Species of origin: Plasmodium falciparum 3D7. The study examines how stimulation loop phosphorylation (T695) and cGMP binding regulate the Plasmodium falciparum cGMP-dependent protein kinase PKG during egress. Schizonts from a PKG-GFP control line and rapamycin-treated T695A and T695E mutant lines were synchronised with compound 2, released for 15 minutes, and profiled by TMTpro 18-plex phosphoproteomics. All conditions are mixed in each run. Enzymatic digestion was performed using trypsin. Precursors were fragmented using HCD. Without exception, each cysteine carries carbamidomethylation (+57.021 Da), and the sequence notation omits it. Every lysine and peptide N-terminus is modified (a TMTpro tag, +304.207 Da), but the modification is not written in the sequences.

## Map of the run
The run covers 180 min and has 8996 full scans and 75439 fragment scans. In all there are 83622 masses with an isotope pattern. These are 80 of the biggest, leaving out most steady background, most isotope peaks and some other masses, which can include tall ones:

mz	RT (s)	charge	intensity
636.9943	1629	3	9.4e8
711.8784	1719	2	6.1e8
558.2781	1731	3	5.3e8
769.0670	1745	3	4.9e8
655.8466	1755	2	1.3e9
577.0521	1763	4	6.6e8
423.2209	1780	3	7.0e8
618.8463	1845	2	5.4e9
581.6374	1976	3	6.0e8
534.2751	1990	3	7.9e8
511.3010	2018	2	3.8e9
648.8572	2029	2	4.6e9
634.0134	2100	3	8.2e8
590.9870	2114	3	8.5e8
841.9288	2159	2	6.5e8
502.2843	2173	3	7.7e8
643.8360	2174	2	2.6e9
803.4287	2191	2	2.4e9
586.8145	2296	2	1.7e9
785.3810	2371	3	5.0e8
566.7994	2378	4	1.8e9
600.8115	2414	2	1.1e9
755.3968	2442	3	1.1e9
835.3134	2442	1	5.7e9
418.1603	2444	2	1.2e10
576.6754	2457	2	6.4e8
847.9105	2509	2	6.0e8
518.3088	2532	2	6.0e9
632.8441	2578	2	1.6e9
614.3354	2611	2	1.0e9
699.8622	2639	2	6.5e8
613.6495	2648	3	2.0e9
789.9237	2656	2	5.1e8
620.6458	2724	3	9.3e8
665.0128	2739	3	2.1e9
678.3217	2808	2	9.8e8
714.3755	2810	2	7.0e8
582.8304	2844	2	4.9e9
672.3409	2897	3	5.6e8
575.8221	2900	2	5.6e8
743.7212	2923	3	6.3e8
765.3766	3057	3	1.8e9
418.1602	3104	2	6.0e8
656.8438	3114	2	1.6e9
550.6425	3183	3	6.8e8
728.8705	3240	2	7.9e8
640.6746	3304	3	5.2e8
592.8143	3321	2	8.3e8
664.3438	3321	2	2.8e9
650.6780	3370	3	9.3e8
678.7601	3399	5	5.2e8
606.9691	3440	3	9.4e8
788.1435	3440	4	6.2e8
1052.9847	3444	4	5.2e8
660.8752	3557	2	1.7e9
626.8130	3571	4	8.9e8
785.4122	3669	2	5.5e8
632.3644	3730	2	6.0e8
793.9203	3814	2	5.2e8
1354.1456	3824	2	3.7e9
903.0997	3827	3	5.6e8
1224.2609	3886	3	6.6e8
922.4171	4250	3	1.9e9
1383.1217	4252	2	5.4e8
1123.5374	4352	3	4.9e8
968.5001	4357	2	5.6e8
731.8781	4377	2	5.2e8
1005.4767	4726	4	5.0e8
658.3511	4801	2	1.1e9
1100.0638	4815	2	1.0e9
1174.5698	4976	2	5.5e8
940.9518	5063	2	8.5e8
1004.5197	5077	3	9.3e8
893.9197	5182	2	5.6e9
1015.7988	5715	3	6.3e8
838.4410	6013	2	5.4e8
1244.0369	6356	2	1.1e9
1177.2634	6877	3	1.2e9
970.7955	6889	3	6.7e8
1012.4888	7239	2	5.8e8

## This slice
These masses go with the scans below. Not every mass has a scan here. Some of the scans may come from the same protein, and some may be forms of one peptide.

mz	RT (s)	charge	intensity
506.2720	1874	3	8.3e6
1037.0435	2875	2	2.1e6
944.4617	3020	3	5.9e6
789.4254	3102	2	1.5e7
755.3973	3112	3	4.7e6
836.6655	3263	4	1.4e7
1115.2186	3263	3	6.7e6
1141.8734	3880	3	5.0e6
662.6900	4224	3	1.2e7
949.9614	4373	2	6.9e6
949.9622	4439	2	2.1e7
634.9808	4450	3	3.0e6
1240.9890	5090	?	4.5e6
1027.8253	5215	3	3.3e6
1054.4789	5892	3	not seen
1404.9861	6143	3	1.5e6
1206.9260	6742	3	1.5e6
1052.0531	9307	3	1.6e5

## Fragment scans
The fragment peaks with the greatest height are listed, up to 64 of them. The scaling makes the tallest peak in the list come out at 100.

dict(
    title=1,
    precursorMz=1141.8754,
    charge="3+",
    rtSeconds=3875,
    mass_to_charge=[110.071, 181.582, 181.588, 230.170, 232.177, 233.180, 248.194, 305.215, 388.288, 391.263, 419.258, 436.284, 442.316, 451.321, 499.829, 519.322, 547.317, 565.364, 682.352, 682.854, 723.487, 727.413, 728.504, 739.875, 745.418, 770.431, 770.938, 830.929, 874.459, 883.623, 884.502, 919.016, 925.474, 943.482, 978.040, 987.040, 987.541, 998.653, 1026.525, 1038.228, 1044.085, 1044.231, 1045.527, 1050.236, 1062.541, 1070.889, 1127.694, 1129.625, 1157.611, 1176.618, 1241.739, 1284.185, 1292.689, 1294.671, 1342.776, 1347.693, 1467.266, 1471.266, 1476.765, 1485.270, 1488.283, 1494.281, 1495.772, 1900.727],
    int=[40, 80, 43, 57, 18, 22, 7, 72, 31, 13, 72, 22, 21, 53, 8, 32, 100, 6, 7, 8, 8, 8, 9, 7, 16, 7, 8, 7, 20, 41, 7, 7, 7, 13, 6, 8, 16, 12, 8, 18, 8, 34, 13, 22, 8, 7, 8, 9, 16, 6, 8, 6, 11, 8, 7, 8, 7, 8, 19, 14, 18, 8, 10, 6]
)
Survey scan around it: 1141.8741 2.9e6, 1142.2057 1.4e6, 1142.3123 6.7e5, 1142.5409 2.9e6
Candidate: NQPTES[Phospho]TLHS[Phospho]NLS[Phospho]QTNEDKK - more likely than not or NQPTEST[Phospho]LHS[Phospho]NLS[Phospho]QTNEDKK - less likely or NQPTES[Phospho]TLHS[Phospho]NLSQT[Phospho]NEDKK - less likely
Same sequence; the site is what is uncertain.
Protein: Major facilitator superfamily domain-containing protein, putative (PF3D7_1440800, Q8IL62)
Peak assignments (top candidate): 110.071 [imm H], 305.215 [whole tag], 391.263 [a1], 419.258 [b1], 442.316 [y2++], 451.321 [y1], 499.829 [y3++], 519.322 [a2], 547.317 [b2], 727.413 [b4-H2O], 745.418 [b4], 770.431 [y8-H3PO4++], 770.938 [y8-H3PO4++ isotope], 874.459 [b5], 883.623 [y2], 943.482 [b6-H3PO4], 998.653 [y3], 1127.694 [y4], 1157.611 [b8-H3PO4], 1241.739 [y5], 1294.671 [b9-H3PO4], 1342.776 [y6]

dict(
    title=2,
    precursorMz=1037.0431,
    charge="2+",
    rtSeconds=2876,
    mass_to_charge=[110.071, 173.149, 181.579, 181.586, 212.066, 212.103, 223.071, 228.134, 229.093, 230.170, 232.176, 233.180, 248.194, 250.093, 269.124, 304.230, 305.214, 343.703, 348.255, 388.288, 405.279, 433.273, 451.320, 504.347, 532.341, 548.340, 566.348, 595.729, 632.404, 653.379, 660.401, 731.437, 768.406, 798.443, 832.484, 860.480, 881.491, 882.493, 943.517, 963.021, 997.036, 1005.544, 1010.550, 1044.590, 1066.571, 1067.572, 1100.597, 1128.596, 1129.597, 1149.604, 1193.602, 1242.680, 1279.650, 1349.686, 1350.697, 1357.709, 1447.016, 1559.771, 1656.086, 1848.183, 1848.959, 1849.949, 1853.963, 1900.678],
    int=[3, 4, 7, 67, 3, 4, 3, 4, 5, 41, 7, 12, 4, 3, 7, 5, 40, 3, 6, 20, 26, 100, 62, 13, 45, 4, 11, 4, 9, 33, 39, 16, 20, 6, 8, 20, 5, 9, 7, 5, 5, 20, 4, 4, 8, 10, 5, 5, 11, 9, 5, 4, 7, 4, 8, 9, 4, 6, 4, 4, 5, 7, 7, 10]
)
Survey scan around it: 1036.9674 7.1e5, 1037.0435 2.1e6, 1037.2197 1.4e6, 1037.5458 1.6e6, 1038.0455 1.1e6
Candidate: QVQAEM[Oxidation]GQIDSDK - almost certain
Protein: Endoplasmic reticulum-resident calcium binding protein (ERC, Q8IIR7)
Peak assignments: 228.134 [internal VQ], 305.214 [whole tag], 405.279 [a1], 433.273 [b1], 451.320 [y1], 504.347 [a2], 532.341 [b2], 548.340 [y2-H2O], 566.348 [y2], 632.404 [a3], 653.379 [y3], 660.401 [b3], 731.437 [b4], 768.406 [y4], 832.484 [a5], 860.480 [b5], 881.491 [y5], 943.517 [b6-CH4SO], 1066.571 [y7], 1067.572 [y7 isotope], 1128.596 [b8-CH4SO], 1149.604 [y8-CH4SO], 1349.686 [y10-CH4SO]

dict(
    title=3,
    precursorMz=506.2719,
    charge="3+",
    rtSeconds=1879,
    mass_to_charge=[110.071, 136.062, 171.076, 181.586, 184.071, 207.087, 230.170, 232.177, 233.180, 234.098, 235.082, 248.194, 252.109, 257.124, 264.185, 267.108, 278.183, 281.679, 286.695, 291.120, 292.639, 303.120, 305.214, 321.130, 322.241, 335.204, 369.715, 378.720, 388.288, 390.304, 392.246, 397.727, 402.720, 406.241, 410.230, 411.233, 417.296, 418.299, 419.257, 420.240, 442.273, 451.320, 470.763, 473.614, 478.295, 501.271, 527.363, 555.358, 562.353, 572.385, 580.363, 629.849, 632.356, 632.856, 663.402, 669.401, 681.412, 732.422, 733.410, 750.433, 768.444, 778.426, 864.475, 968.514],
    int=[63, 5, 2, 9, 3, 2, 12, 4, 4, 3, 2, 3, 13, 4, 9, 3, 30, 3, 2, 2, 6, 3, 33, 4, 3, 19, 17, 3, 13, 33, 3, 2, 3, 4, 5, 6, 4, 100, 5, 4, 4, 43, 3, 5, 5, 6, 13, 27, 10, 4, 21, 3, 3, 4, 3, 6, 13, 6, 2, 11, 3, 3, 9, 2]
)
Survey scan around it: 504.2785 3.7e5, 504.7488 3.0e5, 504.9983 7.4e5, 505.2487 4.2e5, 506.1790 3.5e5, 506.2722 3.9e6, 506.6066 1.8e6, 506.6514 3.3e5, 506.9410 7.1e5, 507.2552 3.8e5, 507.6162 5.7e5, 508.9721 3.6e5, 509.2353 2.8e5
Candidate: IHNS[Phospho]TEK - almost certain
Protein: SET domain protein, putative (PF3D7_0403900, Q8I1Z0)
Peak assignments: 110.071 [imm H], 252.109 [internal HN], 278.183 [b2++], 281.679 [y2-H2O++], 305.214 [whole tag], 335.204 [b3++], 369.715 [b4-H3PO4++], 390.304 [a1], 418.299 [b1], 420.240 [b5-H3PO4++], 451.320 [y1], 473.614 [parent-H3PO4+++], 501.271 [y6-H3PO4++], 527.363 [a2], 555.358 [b2], 562.353 [y2-H2O], 580.363 [y2], 663.402 [y3-H2O], 669.401 [b3], 681.412 [y3], 750.433 [y4-H3PO4], 864.475 [y5-H3PO4], 968.514 [b6-H3PO4]

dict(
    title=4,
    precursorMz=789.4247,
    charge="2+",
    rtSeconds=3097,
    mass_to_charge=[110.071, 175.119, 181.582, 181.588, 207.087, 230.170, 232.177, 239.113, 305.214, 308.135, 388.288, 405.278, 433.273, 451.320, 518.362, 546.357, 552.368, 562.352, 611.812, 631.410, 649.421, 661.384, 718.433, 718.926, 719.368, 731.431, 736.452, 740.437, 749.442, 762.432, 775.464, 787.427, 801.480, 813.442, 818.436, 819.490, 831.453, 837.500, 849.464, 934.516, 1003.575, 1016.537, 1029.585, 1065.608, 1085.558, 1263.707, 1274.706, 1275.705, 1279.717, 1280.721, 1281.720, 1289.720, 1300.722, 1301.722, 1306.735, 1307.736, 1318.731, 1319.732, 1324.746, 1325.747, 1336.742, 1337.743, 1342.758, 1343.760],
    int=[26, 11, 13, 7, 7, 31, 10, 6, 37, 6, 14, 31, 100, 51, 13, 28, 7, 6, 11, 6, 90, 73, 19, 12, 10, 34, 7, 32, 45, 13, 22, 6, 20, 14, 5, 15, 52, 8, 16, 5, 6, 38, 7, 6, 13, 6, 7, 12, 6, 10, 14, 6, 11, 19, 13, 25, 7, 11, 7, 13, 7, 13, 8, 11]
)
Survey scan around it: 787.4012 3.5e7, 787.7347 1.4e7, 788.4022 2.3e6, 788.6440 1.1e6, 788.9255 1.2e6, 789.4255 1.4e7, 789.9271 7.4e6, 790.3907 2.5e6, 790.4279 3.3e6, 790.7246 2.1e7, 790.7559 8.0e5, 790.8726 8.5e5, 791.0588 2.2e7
Candidate: QIDTS[Phospho]PTK - almost certain
Protein: F-box domain-containing protein (PF3D7_0614700, C6KSY8)
Peak assignments: 305.214 [whole tag], 405.278 [a1], 433.273 [b1], 451.320 [y1], 518.362 [a2], 546.357 [b2], 552.368 [y2], 631.410 [y3-H2O], 649.421 [y3], 661.384 [b3], 740.437 [parent-H3PO4++], 762.432 [b4], 819.490 [y5-H3PO4], 831.453 [b5-H3PO4], 934.516 [y6-H3PO4]

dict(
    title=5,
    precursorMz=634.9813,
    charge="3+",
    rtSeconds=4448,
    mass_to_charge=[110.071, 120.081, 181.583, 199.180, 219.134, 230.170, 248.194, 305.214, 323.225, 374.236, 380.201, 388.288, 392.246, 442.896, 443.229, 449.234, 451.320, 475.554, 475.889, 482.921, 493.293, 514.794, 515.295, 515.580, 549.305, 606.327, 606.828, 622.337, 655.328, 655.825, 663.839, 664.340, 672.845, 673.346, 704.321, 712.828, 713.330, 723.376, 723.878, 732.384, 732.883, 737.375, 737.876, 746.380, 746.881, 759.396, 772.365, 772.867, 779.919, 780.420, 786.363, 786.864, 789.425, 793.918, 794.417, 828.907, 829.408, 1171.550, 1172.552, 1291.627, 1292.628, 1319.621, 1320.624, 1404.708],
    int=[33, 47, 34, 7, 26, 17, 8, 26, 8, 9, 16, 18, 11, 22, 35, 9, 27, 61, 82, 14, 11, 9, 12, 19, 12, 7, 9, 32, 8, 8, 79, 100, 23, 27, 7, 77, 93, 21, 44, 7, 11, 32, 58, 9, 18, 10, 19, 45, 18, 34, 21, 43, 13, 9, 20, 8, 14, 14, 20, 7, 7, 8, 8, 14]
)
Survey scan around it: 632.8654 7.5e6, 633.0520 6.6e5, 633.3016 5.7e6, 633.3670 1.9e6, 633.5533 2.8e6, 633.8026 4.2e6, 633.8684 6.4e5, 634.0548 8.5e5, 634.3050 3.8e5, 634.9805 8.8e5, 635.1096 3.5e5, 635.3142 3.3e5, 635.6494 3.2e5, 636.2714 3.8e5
Candidate: STEHLRS[Phospho]NDFIIS - almost certain
Protein: Major facilitator superfamily domain-containing protein, putative (PF3D7_1440800, Q8IL62)
Peak assignments: 110.071 [imm H], 120.081 [imm F], 219.134 [y2], 305.214 [whole tag], 380.201 [b4++], 392.246 [b1], 493.293 [b2], 514.794 [b6++], 549.305 [b7-H3PO4++], 606.327 [b8-H3PO4++], 606.828 [b8-H3PO4++ isotope], 622.337 [b3], 663.839 [b9-H3PO4++], 664.340 [b9-H3PO4++ isotope], 704.321 [b9-NH3++], 712.828 [b9++], 713.330 [b9++ isotope], 737.375 [b10-H3PO4++], 737.876 [b10-H3PO4++ isotope], 759.396 [b4], 786.363 [b10++], 793.918 [b11-H3PO4++]

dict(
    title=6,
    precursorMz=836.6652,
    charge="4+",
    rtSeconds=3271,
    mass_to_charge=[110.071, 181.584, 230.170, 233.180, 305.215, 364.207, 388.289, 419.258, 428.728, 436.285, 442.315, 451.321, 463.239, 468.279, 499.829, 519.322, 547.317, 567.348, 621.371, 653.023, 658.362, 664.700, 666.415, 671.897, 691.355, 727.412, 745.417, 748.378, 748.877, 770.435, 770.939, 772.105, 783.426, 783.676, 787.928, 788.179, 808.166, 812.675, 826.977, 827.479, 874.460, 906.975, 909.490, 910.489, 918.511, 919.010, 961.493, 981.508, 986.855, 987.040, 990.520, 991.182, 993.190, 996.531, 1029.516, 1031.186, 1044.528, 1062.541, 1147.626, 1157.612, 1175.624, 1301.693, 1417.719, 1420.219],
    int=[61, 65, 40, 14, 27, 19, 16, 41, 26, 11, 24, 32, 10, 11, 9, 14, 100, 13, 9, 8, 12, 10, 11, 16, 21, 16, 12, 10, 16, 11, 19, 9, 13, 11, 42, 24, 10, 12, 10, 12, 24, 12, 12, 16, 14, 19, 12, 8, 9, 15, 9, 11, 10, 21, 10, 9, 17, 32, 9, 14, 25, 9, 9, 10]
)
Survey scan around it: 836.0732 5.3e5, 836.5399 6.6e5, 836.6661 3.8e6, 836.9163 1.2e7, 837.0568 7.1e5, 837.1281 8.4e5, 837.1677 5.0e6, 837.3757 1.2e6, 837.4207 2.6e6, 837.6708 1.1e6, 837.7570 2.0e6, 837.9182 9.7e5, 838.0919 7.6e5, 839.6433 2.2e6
Candidate: NQPTESTLHS[Phospho]NLS[Phospho]QTNEDKK - highly likely or NQPTESTLHS[Phospho]NLSQT[Phospho]NEDKK - less likely
Same sequence; the site is what is uncertain.
Protein: Major facilitator superfamily domain-containing protein, putative (PF3D7_1440800, Q8IL62)
Peak assignments (top candidate): 110.071 [imm H], 305.215 [whole tag], 419.258 [b1], 442.315 [y2++], 451.321 [y1], 499.829 [y3++], 519.322 [a2], 547.317 [b2], 621.371 [y5++], 671.897 [y6++], 691.355 [b10-H3PO4++], 727.412 [b4-H2O], 745.417 [b4], 748.378 [b11-H3PO4++], 748.877 [b11-H3PO4++ isotope], 770.435 [y8-H3PO4++], 770.939 [y8-H3PO4++ isotope], 826.977 [y9-H3PO4++], 827.479 [y9-H3PO4++ isotope], 874.460 [b5], 961.493 [b6], 1044.528 [b7-H2O], 1062.541 [b7], 1147.626 [a8], 1157.612 [b8-H2O], 1175.624 [b8]

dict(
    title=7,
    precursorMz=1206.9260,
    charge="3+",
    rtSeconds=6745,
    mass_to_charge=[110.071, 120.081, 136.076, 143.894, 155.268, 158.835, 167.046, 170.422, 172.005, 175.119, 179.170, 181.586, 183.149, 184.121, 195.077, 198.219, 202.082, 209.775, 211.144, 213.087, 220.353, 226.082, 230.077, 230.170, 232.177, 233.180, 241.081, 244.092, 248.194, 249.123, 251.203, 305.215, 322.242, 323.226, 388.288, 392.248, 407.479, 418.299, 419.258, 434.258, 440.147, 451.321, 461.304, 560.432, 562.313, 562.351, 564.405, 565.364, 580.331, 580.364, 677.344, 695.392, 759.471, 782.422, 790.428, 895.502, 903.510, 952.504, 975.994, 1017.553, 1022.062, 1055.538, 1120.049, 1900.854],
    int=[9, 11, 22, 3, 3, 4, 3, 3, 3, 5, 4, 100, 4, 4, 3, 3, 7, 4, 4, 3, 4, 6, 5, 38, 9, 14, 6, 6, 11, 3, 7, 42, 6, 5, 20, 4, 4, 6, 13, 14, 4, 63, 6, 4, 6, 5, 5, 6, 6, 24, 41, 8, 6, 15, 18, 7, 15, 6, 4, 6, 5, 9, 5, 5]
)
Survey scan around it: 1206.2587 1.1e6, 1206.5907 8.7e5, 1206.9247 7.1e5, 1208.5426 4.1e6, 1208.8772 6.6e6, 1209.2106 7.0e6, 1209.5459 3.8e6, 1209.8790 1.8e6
Candidate: EQDIINVKS[Phospho]CDDDDIICLSDEK via the M+2 peak - almost certain
Protein: SET domain protein, putative (PF3D7_0403900, Q8I1Z0)
Peak assignments: 305.215 [whole tag], 434.258 [b1], 451.321 [y1], 562.313 [b2], 562.351 [y2-H2O], 580.364 [y2], 677.344 [b3], 695.392 [y3], 782.422 [y4], 790.428 [b4], 895.502 [y5], 903.510 [b5], 1017.553 [b6], 1055.538 [y6]

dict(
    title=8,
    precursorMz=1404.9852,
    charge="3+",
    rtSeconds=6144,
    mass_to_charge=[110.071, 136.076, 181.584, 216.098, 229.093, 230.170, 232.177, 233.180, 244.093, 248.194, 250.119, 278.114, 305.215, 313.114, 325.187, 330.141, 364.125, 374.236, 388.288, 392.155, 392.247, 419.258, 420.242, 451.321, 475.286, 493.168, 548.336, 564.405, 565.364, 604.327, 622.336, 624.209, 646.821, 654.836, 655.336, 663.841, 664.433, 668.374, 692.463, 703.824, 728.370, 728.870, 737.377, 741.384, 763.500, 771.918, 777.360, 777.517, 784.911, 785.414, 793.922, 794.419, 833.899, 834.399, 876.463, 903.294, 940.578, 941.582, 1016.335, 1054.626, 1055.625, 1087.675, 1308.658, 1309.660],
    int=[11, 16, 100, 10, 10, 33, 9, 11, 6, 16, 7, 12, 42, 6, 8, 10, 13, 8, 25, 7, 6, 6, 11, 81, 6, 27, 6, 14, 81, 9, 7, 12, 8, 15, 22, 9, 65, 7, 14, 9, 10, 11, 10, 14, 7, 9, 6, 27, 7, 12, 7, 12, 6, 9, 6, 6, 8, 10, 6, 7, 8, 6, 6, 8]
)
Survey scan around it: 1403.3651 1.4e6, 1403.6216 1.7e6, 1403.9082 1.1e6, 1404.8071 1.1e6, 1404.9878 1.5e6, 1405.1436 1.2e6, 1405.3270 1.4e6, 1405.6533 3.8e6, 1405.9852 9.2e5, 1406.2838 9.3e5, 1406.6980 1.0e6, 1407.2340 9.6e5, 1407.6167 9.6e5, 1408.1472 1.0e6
Candidate: ST[Phospho]EHLRS[Phospho]NDFIISSYNEEENNTNNYIVNK - less likely or ST[Phospho]EHLRSNDFIIS[Phospho]SYNEEENNTNNYIVNK - less likely or S[Phospho]TEHLRS[Phospho]NDFIISSYNEEENNTNNYIVNK - less likely or ST[Phospho]EHLRSNDFIISS[Phospho]YNEEENNTNNYIVNK - less likely
Same sequence; the site is what is uncertain.
Protein: Major facilitator superfamily domain-containing protein, putative (PF3D7_1440800, Q8IL62), if the peptide is right
Peak assignments (top candidate): 110.071 [imm H], 136.076 [imm Y], 305.215 [whole tag], 330.141 [internal NNT], 392.155 [internal NNY], 392.247 [b1], 451.321 [y1], 475.286 [b2-H3PO4], 548.336 [y2-NH3], 565.364 [y2], 604.327 [b3-H3PO4], 664.433 [y3], 703.824 [b9-H3PO4++], 741.384 [b4-H3PO4], 777.360 [b10-H3PO4++], 777.517 [y4], 833.899 [b11-H3PO4++], 834.399 [b11-H3PO4++ isotope], 940.578 [y5], 1054.626 [y6], 1055.625 [y6 isotope]

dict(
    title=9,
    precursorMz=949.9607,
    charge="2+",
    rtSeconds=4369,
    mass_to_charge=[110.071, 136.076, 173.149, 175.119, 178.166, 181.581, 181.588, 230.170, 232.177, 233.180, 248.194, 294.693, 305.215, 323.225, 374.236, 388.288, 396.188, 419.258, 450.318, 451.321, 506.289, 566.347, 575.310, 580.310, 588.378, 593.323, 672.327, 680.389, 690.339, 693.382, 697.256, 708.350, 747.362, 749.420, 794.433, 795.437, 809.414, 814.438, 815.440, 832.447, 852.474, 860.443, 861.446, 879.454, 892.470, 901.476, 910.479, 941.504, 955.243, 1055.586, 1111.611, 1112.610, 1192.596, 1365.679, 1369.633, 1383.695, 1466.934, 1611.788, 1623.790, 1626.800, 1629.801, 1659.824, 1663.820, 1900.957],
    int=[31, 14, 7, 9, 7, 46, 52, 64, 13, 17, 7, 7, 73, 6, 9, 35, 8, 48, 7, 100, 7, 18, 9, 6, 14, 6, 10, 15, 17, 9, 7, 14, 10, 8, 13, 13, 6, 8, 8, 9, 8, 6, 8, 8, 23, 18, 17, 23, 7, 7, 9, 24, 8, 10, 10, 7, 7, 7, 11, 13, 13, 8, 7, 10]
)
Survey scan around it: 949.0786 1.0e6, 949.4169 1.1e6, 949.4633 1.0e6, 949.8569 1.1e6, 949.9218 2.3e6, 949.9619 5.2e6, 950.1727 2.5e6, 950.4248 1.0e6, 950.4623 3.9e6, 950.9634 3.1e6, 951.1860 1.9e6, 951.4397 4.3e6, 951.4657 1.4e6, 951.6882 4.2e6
Candidate: NSS[Phospho]DGIFNNDK - almost certain
Protein: Major facilitator superfamily domain-containing protein, putative (PF3D7_1440800, Q8IL62)
Peak assignments: 305.215 [whole tag], 419.258 [b1], 451.321 [y1], 506.289 [b2], 566.347 [y2], 575.310 [b3-H3PO4], 680.389 [y3], 690.339 [b4-H3PO4], 747.362 [b5-H3PO4], 794.433 [y4], 795.437 [y4 isotope], 860.443 [b6-H3PO4], 941.504 [y5], 1111.611 [y7]

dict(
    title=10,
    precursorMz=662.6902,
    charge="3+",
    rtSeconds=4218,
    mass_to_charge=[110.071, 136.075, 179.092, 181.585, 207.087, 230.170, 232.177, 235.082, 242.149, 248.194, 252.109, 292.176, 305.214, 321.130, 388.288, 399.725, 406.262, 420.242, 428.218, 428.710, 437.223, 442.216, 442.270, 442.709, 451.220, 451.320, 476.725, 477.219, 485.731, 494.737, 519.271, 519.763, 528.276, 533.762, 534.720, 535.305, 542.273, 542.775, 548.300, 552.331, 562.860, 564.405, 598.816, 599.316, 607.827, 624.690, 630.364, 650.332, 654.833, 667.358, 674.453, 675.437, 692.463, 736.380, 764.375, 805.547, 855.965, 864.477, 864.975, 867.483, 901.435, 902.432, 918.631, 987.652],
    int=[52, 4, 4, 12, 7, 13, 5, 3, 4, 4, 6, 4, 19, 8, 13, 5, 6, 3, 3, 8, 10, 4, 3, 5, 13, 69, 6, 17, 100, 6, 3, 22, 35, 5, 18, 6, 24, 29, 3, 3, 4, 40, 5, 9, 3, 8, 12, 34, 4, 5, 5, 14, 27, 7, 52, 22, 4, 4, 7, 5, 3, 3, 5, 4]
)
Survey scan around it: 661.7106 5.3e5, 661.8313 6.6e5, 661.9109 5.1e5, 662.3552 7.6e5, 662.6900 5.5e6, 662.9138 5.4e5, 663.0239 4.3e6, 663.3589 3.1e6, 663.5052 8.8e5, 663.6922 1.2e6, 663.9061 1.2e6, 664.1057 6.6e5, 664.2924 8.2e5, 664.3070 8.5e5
Candidate: TEDNHS[Phospho]ILQIK - almost certain
Protein: Major facilitator superfamily domain-containing protein, putative (PF3D7_1440800, Q8IL62)
Peak assignments: 110.071 [imm H], 242.149 [internal LQ], 252.109 [internal NH], 305.214 [whole tag], 406.262 [b1], 442.216 [b5-H2O++], 442.709 [b5-NH3++], 451.220 [b5++], 451.320 [y1], 485.731 [b6-H3PO4++], 534.720 [b6++], 535.305 [b2], 542.273 [b7-H3PO4++], 542.775 [b7-H3PO4++ isotope], 562.860 [y7-H3PO4++], 564.405 [y2], 598.816 [b8-H3PO4++], 650.332 [b3], 674.453 [y3-H2O], 675.437 [y3-NH3], 692.463 [y3], 736.380 [a4], 764.375 [b4], 805.547 [y4], 901.435 [b5], 902.432 [b5 isotope], 918.631 [y5], 987.652 [y6-H3PO4]

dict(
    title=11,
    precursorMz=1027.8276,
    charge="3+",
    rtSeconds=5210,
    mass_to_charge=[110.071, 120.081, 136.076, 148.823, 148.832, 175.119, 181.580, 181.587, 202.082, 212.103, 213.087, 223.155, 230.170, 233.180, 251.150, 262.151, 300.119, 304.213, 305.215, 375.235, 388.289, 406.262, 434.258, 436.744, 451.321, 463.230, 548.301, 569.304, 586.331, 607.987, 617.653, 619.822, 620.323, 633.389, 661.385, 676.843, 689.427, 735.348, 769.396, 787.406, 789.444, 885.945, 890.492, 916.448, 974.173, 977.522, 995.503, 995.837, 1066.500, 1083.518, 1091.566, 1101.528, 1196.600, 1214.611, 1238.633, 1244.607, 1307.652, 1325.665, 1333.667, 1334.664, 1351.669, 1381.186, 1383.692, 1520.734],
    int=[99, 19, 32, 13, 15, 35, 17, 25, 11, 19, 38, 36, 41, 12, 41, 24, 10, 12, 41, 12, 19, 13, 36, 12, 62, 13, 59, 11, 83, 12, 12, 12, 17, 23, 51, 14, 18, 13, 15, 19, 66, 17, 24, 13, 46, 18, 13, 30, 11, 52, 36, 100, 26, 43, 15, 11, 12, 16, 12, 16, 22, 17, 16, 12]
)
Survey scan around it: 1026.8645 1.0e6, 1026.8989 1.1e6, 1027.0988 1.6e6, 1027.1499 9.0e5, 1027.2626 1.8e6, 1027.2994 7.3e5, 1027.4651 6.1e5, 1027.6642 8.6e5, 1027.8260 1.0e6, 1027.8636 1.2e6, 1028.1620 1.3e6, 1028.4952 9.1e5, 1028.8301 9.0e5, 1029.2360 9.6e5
Candidate: ENLQTSNFS[Phospho]PDIHIGQENSPNISR - highly likely
Protein: F-box domain-containing protein (PF3D7_0614700, C6KSY8)
Peak assignments: 110.071 [imm H], 120.081 [imm F], 175.119 [y1], 202.082 [internal SN], 212.103 [internal PN], 213.087 [internal PD], 223.155 [internal IH-CO], 251.150 [internal IH], 262.151 [y2], 305.215 [whole tag], 375.235 [y3], 406.262 [a1], 434.258 [b1], 463.230 [internal PDIH], 548.301 [b2], 569.304 [y5-NH3], 586.331 [y5], 633.389 [a3], 661.385 [b3], 769.396 [y7-H2O], 787.406 [y7], 789.444 [b4], 890.492 [b5], 916.448 [y8], 977.522 [b6], 1083.518 [b16++], 1091.566 [b7], 1101.528 [y10], 1196.600 [y11-H2O], 1214.611 [y11], 1238.633 [b8], 1307.652 [b9-H3PO4], 1333.667 [y12-H2O], 1334.664 [y12-H2O isotope], 1351.669 [y12]

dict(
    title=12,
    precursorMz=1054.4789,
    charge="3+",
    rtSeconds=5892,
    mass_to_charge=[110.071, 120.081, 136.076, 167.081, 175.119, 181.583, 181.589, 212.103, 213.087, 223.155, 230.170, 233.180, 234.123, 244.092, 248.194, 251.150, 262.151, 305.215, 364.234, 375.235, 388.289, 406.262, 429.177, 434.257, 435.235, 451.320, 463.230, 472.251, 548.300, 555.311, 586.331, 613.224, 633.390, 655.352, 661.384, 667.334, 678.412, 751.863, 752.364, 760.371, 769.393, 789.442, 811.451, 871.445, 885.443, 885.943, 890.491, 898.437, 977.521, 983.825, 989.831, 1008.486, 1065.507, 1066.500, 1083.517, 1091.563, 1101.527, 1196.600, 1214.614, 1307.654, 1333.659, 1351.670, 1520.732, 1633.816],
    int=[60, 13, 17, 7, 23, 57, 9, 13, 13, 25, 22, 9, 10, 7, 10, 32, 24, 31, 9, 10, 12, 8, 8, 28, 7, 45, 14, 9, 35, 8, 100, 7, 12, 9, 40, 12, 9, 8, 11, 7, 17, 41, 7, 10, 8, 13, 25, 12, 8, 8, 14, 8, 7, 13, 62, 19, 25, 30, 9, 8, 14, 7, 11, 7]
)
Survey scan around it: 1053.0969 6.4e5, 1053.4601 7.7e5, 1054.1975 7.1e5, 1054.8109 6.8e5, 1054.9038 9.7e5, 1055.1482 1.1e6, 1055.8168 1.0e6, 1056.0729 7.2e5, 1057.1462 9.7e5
Relative to scan 11, the neutral mass is about 79.95 Da heavier. The peaks in common include that scan's b5, b6, b7, b16++, y1, y2, y3 and y5.
Candidate: ENLQTSNFS[Phospho]PDIHIGQENS[Phospho]PNISR - almost certain
Protein: F-box domain-containing protein (PF3D7_0614700, C6KSY8)
Peak assignments: 110.071 [imm H], 120.081 [imm F], 175.119 [y1], 212.103 [internal PN], 213.087 [internal PD], 223.155 [internal IH-CO], 244.092 [internal EN], 251.150 [internal IH], 262.151 [y2], 305.215 [whole tag], 364.234 [internal IHI], 375.235 [y3], 406.262 [a1], 434.257 [b1], 463.230 [internal PDIH], 472.251 [y4-NH3], 548.300 [b2], 586.331 [y5], 633.390 [a3], 655.352 [y6-H3PO4], 661.384 [b3], 667.334 [y12-H3PO4++], 769.393 [y7-H3PO4], 789.442 [b4], 885.443 [b13-H3PO4++], 885.943 [b13-H3PO4++ isotope], 890.491 [b5], 898.437 [y8-H3PO4], 977.521 [b6], 1083.517 [b16++], 1091.563 [b7], 1196.600 [y11-H3PO4], 1307.654 [b9-H3PO4], 1333.659 [y12-H3PO4]

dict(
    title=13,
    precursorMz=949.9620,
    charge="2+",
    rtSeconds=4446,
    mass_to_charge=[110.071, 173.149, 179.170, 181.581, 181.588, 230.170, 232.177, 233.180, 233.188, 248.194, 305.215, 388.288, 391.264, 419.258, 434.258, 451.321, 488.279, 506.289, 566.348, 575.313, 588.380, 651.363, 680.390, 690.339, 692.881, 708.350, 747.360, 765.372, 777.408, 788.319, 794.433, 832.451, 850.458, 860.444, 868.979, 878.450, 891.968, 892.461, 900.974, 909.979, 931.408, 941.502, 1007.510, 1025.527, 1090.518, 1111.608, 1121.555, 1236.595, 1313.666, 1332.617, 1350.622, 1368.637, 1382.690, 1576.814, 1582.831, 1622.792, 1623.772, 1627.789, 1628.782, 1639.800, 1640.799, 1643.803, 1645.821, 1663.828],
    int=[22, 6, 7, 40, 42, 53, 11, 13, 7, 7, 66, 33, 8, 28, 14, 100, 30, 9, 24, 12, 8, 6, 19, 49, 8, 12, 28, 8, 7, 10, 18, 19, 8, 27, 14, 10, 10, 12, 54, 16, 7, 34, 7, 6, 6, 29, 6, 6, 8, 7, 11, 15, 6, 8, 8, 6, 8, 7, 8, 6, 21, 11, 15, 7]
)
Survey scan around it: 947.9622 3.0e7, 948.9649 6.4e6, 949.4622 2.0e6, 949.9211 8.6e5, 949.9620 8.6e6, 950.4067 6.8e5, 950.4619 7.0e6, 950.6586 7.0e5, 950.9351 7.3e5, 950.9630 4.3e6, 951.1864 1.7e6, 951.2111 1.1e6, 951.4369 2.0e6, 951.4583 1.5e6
Same precursor as scan 9. A modification may sit on another residue here, which would move the fragments between the two sites. Shared peaks include scan 9's b1, y1, y2, y3, y4, y5 and y7.
Candidate: NS[Phospho]SDGIFNNDK - about even or NSS[Phospho]DGIFNNDK - about even
Same sequence; the site is what is uncertain.
Protein: Major facilitator superfamily domain-containing protein, putative (PF3D7_1440800, Q8IL62)
Peak assignments (top candidate): 305.215 [whole tag], 391.264 [a1], 419.258 [b1], 451.321 [y1], 488.279 [b2-H3PO4], 566.348 [y2], 575.313 [b3-H3PO4], 680.390 [y3], 690.339 [b4-H3PO4], 747.360 [b5-H3PO4], 777.408 [y4-NH3], 788.319 [b4], 794.433 [y4], 860.444 [b6-H3PO4], 900.974 [parent-H3PO4++], 941.502 [y5], 1007.510 [b7-H3PO4], 1111.608 [y7], 1121.555 [b8-H3PO4], 1313.666 [y9], 1350.622 [b10-H3PO4], 1382.690 [y10-H3PO4]

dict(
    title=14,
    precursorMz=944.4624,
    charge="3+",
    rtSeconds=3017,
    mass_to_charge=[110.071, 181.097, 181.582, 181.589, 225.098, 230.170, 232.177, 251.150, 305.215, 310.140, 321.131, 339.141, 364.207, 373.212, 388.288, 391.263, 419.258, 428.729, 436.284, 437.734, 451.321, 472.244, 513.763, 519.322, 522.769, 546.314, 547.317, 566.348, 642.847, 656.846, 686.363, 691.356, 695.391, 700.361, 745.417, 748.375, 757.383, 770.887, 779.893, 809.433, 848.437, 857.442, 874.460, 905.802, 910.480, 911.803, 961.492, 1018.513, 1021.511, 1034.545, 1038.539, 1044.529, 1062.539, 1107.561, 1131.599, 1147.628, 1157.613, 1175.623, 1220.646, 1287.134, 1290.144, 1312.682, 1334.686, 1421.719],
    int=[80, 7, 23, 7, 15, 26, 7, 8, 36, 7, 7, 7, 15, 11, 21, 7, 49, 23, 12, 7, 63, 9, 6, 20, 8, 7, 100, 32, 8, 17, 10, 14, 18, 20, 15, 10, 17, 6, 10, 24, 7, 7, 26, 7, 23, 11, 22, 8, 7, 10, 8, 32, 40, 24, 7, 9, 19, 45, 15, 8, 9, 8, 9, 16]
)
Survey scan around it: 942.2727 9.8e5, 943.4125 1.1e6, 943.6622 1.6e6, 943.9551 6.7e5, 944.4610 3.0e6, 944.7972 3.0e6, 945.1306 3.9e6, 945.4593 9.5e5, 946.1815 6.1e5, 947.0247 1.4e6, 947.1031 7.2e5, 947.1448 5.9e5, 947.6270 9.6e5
Compared with scan 6, this peptide measures about 512.27 Da lighter. Recurring here: that scan's b1, b2, b4, b5, b6, b7, b8 and y1.
Candidate: NQPTESTLHSNLS[Phospho]QTNEDK - almost certain
Protein: Major facilitator superfamily domain-containing protein, putative (PF3D7_1440800, Q8IL62)
Peak assignments: 110.071 [imm H], 225.098 [internal HS], 251.150 [internal LH], 305.215 [whole tag], 321.131 [internal HSN-H2O], 339.141 [internal HSN], 391.263 [a1], 419.258 [b1], 451.321 [y1], 519.322 [a2], 547.317 [b2], 566.348 [y2], 656.846 [b9++], 691.356 [b10-H2O++], 695.391 [y3], 700.361 [b10++], 745.417 [b4], 748.375 [b11-H2O++], 757.383 [b11++], 779.893 [y11-H3PO4++], 809.433 [y4], 848.437 [b13-H3PO4++], 874.460 [b5], 910.480 [y5], 911.803 [parent-H3PO4+++], 961.492 [b6], 1021.511 [y6-NH3], 1034.545 [a7], 1038.539 [y6], 1044.529 [b7-H2O], 1062.539 [b7], 1107.561 [y7-H3PO4], 1147.628 [a8], 1157.613 [b8-H2O], 1175.623 [b8], 1220.646 [y8-H3PO4], 1312.682 [b9], 1334.686 [y9-H3PO4], 1421.719 [y10-H3PO4]

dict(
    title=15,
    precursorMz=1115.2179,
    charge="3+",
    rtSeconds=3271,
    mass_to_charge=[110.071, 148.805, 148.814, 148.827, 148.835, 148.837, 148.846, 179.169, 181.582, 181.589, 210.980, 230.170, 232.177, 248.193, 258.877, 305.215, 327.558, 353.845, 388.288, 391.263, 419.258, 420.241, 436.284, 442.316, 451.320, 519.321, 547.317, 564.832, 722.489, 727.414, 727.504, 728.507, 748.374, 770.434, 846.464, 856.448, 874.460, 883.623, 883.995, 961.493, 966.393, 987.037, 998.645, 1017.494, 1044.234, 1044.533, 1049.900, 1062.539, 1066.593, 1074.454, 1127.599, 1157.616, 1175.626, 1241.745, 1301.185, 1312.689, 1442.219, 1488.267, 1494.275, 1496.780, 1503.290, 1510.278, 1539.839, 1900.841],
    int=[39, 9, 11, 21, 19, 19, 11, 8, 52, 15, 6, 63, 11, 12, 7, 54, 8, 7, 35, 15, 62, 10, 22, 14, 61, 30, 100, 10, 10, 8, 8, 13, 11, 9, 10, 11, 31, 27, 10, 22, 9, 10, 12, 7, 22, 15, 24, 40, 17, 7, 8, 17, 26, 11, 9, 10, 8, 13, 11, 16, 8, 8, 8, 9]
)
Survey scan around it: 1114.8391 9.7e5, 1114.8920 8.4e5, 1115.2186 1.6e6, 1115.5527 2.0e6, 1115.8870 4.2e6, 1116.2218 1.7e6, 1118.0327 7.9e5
Same neutral mass as scan 6, at another charge and at about the same time. A modification may sit on another residue here, which would move the fragments between the two sites. Shared peaks include that scan's b1, b2, b5, b6, b7, b8, y1 and y2++.
Candidate: NQPTESTLHS[Phospho]NLSQT[Phospho]NEDKK - about even or NQPTESTLHS[Phospho]NLS[Phospho]QTNEDKK - about even
Same sequence; the site is what is uncertain.
Protein: Major facilitator superfamily domain-containing protein, putative (PF3D7_1440800, Q8IL62)
Peak assignments (top candidate): 110.071 [imm H], 305.215 [whole tag], 391.263 [a1], 419.258 [b1], 442.316 [y2++], 451.320 [y1], 519.321 [a2], 547.317 [b2], 727.414 [b4-H2O], 748.374 [b11-H3PO4++], 770.434 [y8-H3PO4++], 846.464 [a5], 856.448 [b5-H2O], 874.460 [b5], 883.623 [y2], 883.995 [y10-H3PO4++], 961.493 [b6], 998.645 [y3], 1044.533 [b7-H2O], 1062.539 [b7], 1157.616 [b8-H2O], 1175.626 [b8], 1241.745 [y5], 1312.689 [b9]

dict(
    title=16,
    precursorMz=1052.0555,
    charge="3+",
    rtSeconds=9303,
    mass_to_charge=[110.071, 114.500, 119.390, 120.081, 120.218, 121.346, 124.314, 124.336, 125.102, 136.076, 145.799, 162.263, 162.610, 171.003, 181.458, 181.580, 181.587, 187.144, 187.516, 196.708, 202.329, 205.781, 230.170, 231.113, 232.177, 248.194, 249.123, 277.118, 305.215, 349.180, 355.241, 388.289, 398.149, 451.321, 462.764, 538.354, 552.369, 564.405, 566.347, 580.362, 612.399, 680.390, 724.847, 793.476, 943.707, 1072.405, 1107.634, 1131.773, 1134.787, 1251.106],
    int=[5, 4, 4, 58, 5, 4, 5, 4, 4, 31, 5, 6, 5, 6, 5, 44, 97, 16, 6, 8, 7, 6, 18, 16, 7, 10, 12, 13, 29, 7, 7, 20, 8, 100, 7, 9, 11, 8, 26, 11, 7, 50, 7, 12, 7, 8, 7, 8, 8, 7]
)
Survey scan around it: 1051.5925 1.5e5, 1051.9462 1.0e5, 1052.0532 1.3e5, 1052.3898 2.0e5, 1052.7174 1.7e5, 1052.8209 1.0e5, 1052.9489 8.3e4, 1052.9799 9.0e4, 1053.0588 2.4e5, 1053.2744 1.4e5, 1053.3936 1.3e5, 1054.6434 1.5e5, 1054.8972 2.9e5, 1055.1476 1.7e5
Candidate: none found

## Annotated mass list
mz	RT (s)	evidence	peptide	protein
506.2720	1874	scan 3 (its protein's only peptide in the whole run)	IHNS[Phospho]TEK	SET domain protein, putative (Q8I1Z0) (rests on one peptide)
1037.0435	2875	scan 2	QVQAEM[Oxidation]GQIDSDK	ERC
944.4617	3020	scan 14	NQPTESTLHSNLS[Phospho]QTNEDK	Major facilitator superfamily domain-containing protein, putative (Q8IL62)
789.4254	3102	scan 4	QIDTS[Phospho]PTK	F-box domain-containing protein (C6KSY8)
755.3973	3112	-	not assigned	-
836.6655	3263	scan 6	NQPTESTLHS[Phospho]NLS[Phospho]QTNEDKK (site uncertain)	Major facilitator superfamily domain-containing protein, putative (Q8IL62)
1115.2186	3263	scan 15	NQPTESTLHS[Phospho]NLSQT[Phospho]NEDKK (site uncertain)	Major facilitator superfamily domain-containing protein, putative (Q8IL62)
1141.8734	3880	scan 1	NQPTES[Phospho]TLHS[Phospho]NLS[Phospho]QTNEDKK (site uncertain)	Major facilitator superfamily domain-containing protein, putative (Q8IL62)
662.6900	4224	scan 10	TEDNHS[Phospho]ILQIK	Major facilitator superfamily domain-containing protein, putative (Q8IL62)
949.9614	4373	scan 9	NSS[Phospho]DGIFNNDK	Major facilitator superfamily domain-containing protein, putative (Q8IL62)
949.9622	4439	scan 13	NS[Phospho]SDGIFNNDK (site uncertain)	Major facilitator superfamily domain-containing protein, putative (Q8IL62)
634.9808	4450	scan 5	STEHLRS[Phospho]NDFIIS	Major facilitator superfamily domain-containing protein, putative (Q8IL62)
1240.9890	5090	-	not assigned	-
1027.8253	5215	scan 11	ENLQTSNFS[Phospho]PDIHIGQENSPNISR	F-box domain-containing protein (C6KSY8)
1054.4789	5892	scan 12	ENLQTSNFS[Phospho]PDIHIGQENS[Phospho]PNISR	F-box domain-containing protein (C6KSY8)
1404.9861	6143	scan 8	ST[Phospho]EHLRS[Phospho]NDFIISSYNEEENNTNNYIVNK (only a guess)	Major facilitator superfamily domain-containing protein, putative (Q8IL62), if the peptide is right
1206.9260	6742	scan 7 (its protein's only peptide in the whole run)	EQDIINVKS[Phospho]CDDDDIICLSDEK via the M+2 peak	SET domain protein, putative (Q8I1Z0) (rests on one peptide)
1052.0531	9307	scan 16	not assigned	-

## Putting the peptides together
- Scans 1, 5, 6, 9, 10, 13, 14 and 15: 5 peptides of Major facilitator superfamily domain-containing protein, putative (PF3D7_1440800, Q8IL62). These scans cover residues 207-226, 284-307 and 327-337 of its 582 residues. Scan 8 may belong here too.
- Scans 3 and 7: 2 peptides of SET domain protein, putative (PF3D7_0403900, Q8I1Z0). These scans cover residues 697-703 and 728-749 of its 1186 residues.
- Scans 4, 11 and 12: 2 peptides of F-box domain-containing protein (PF3D7_0614700, C6KSY8). These scans cover residues 288-311 and 321-328 of its 604 residues.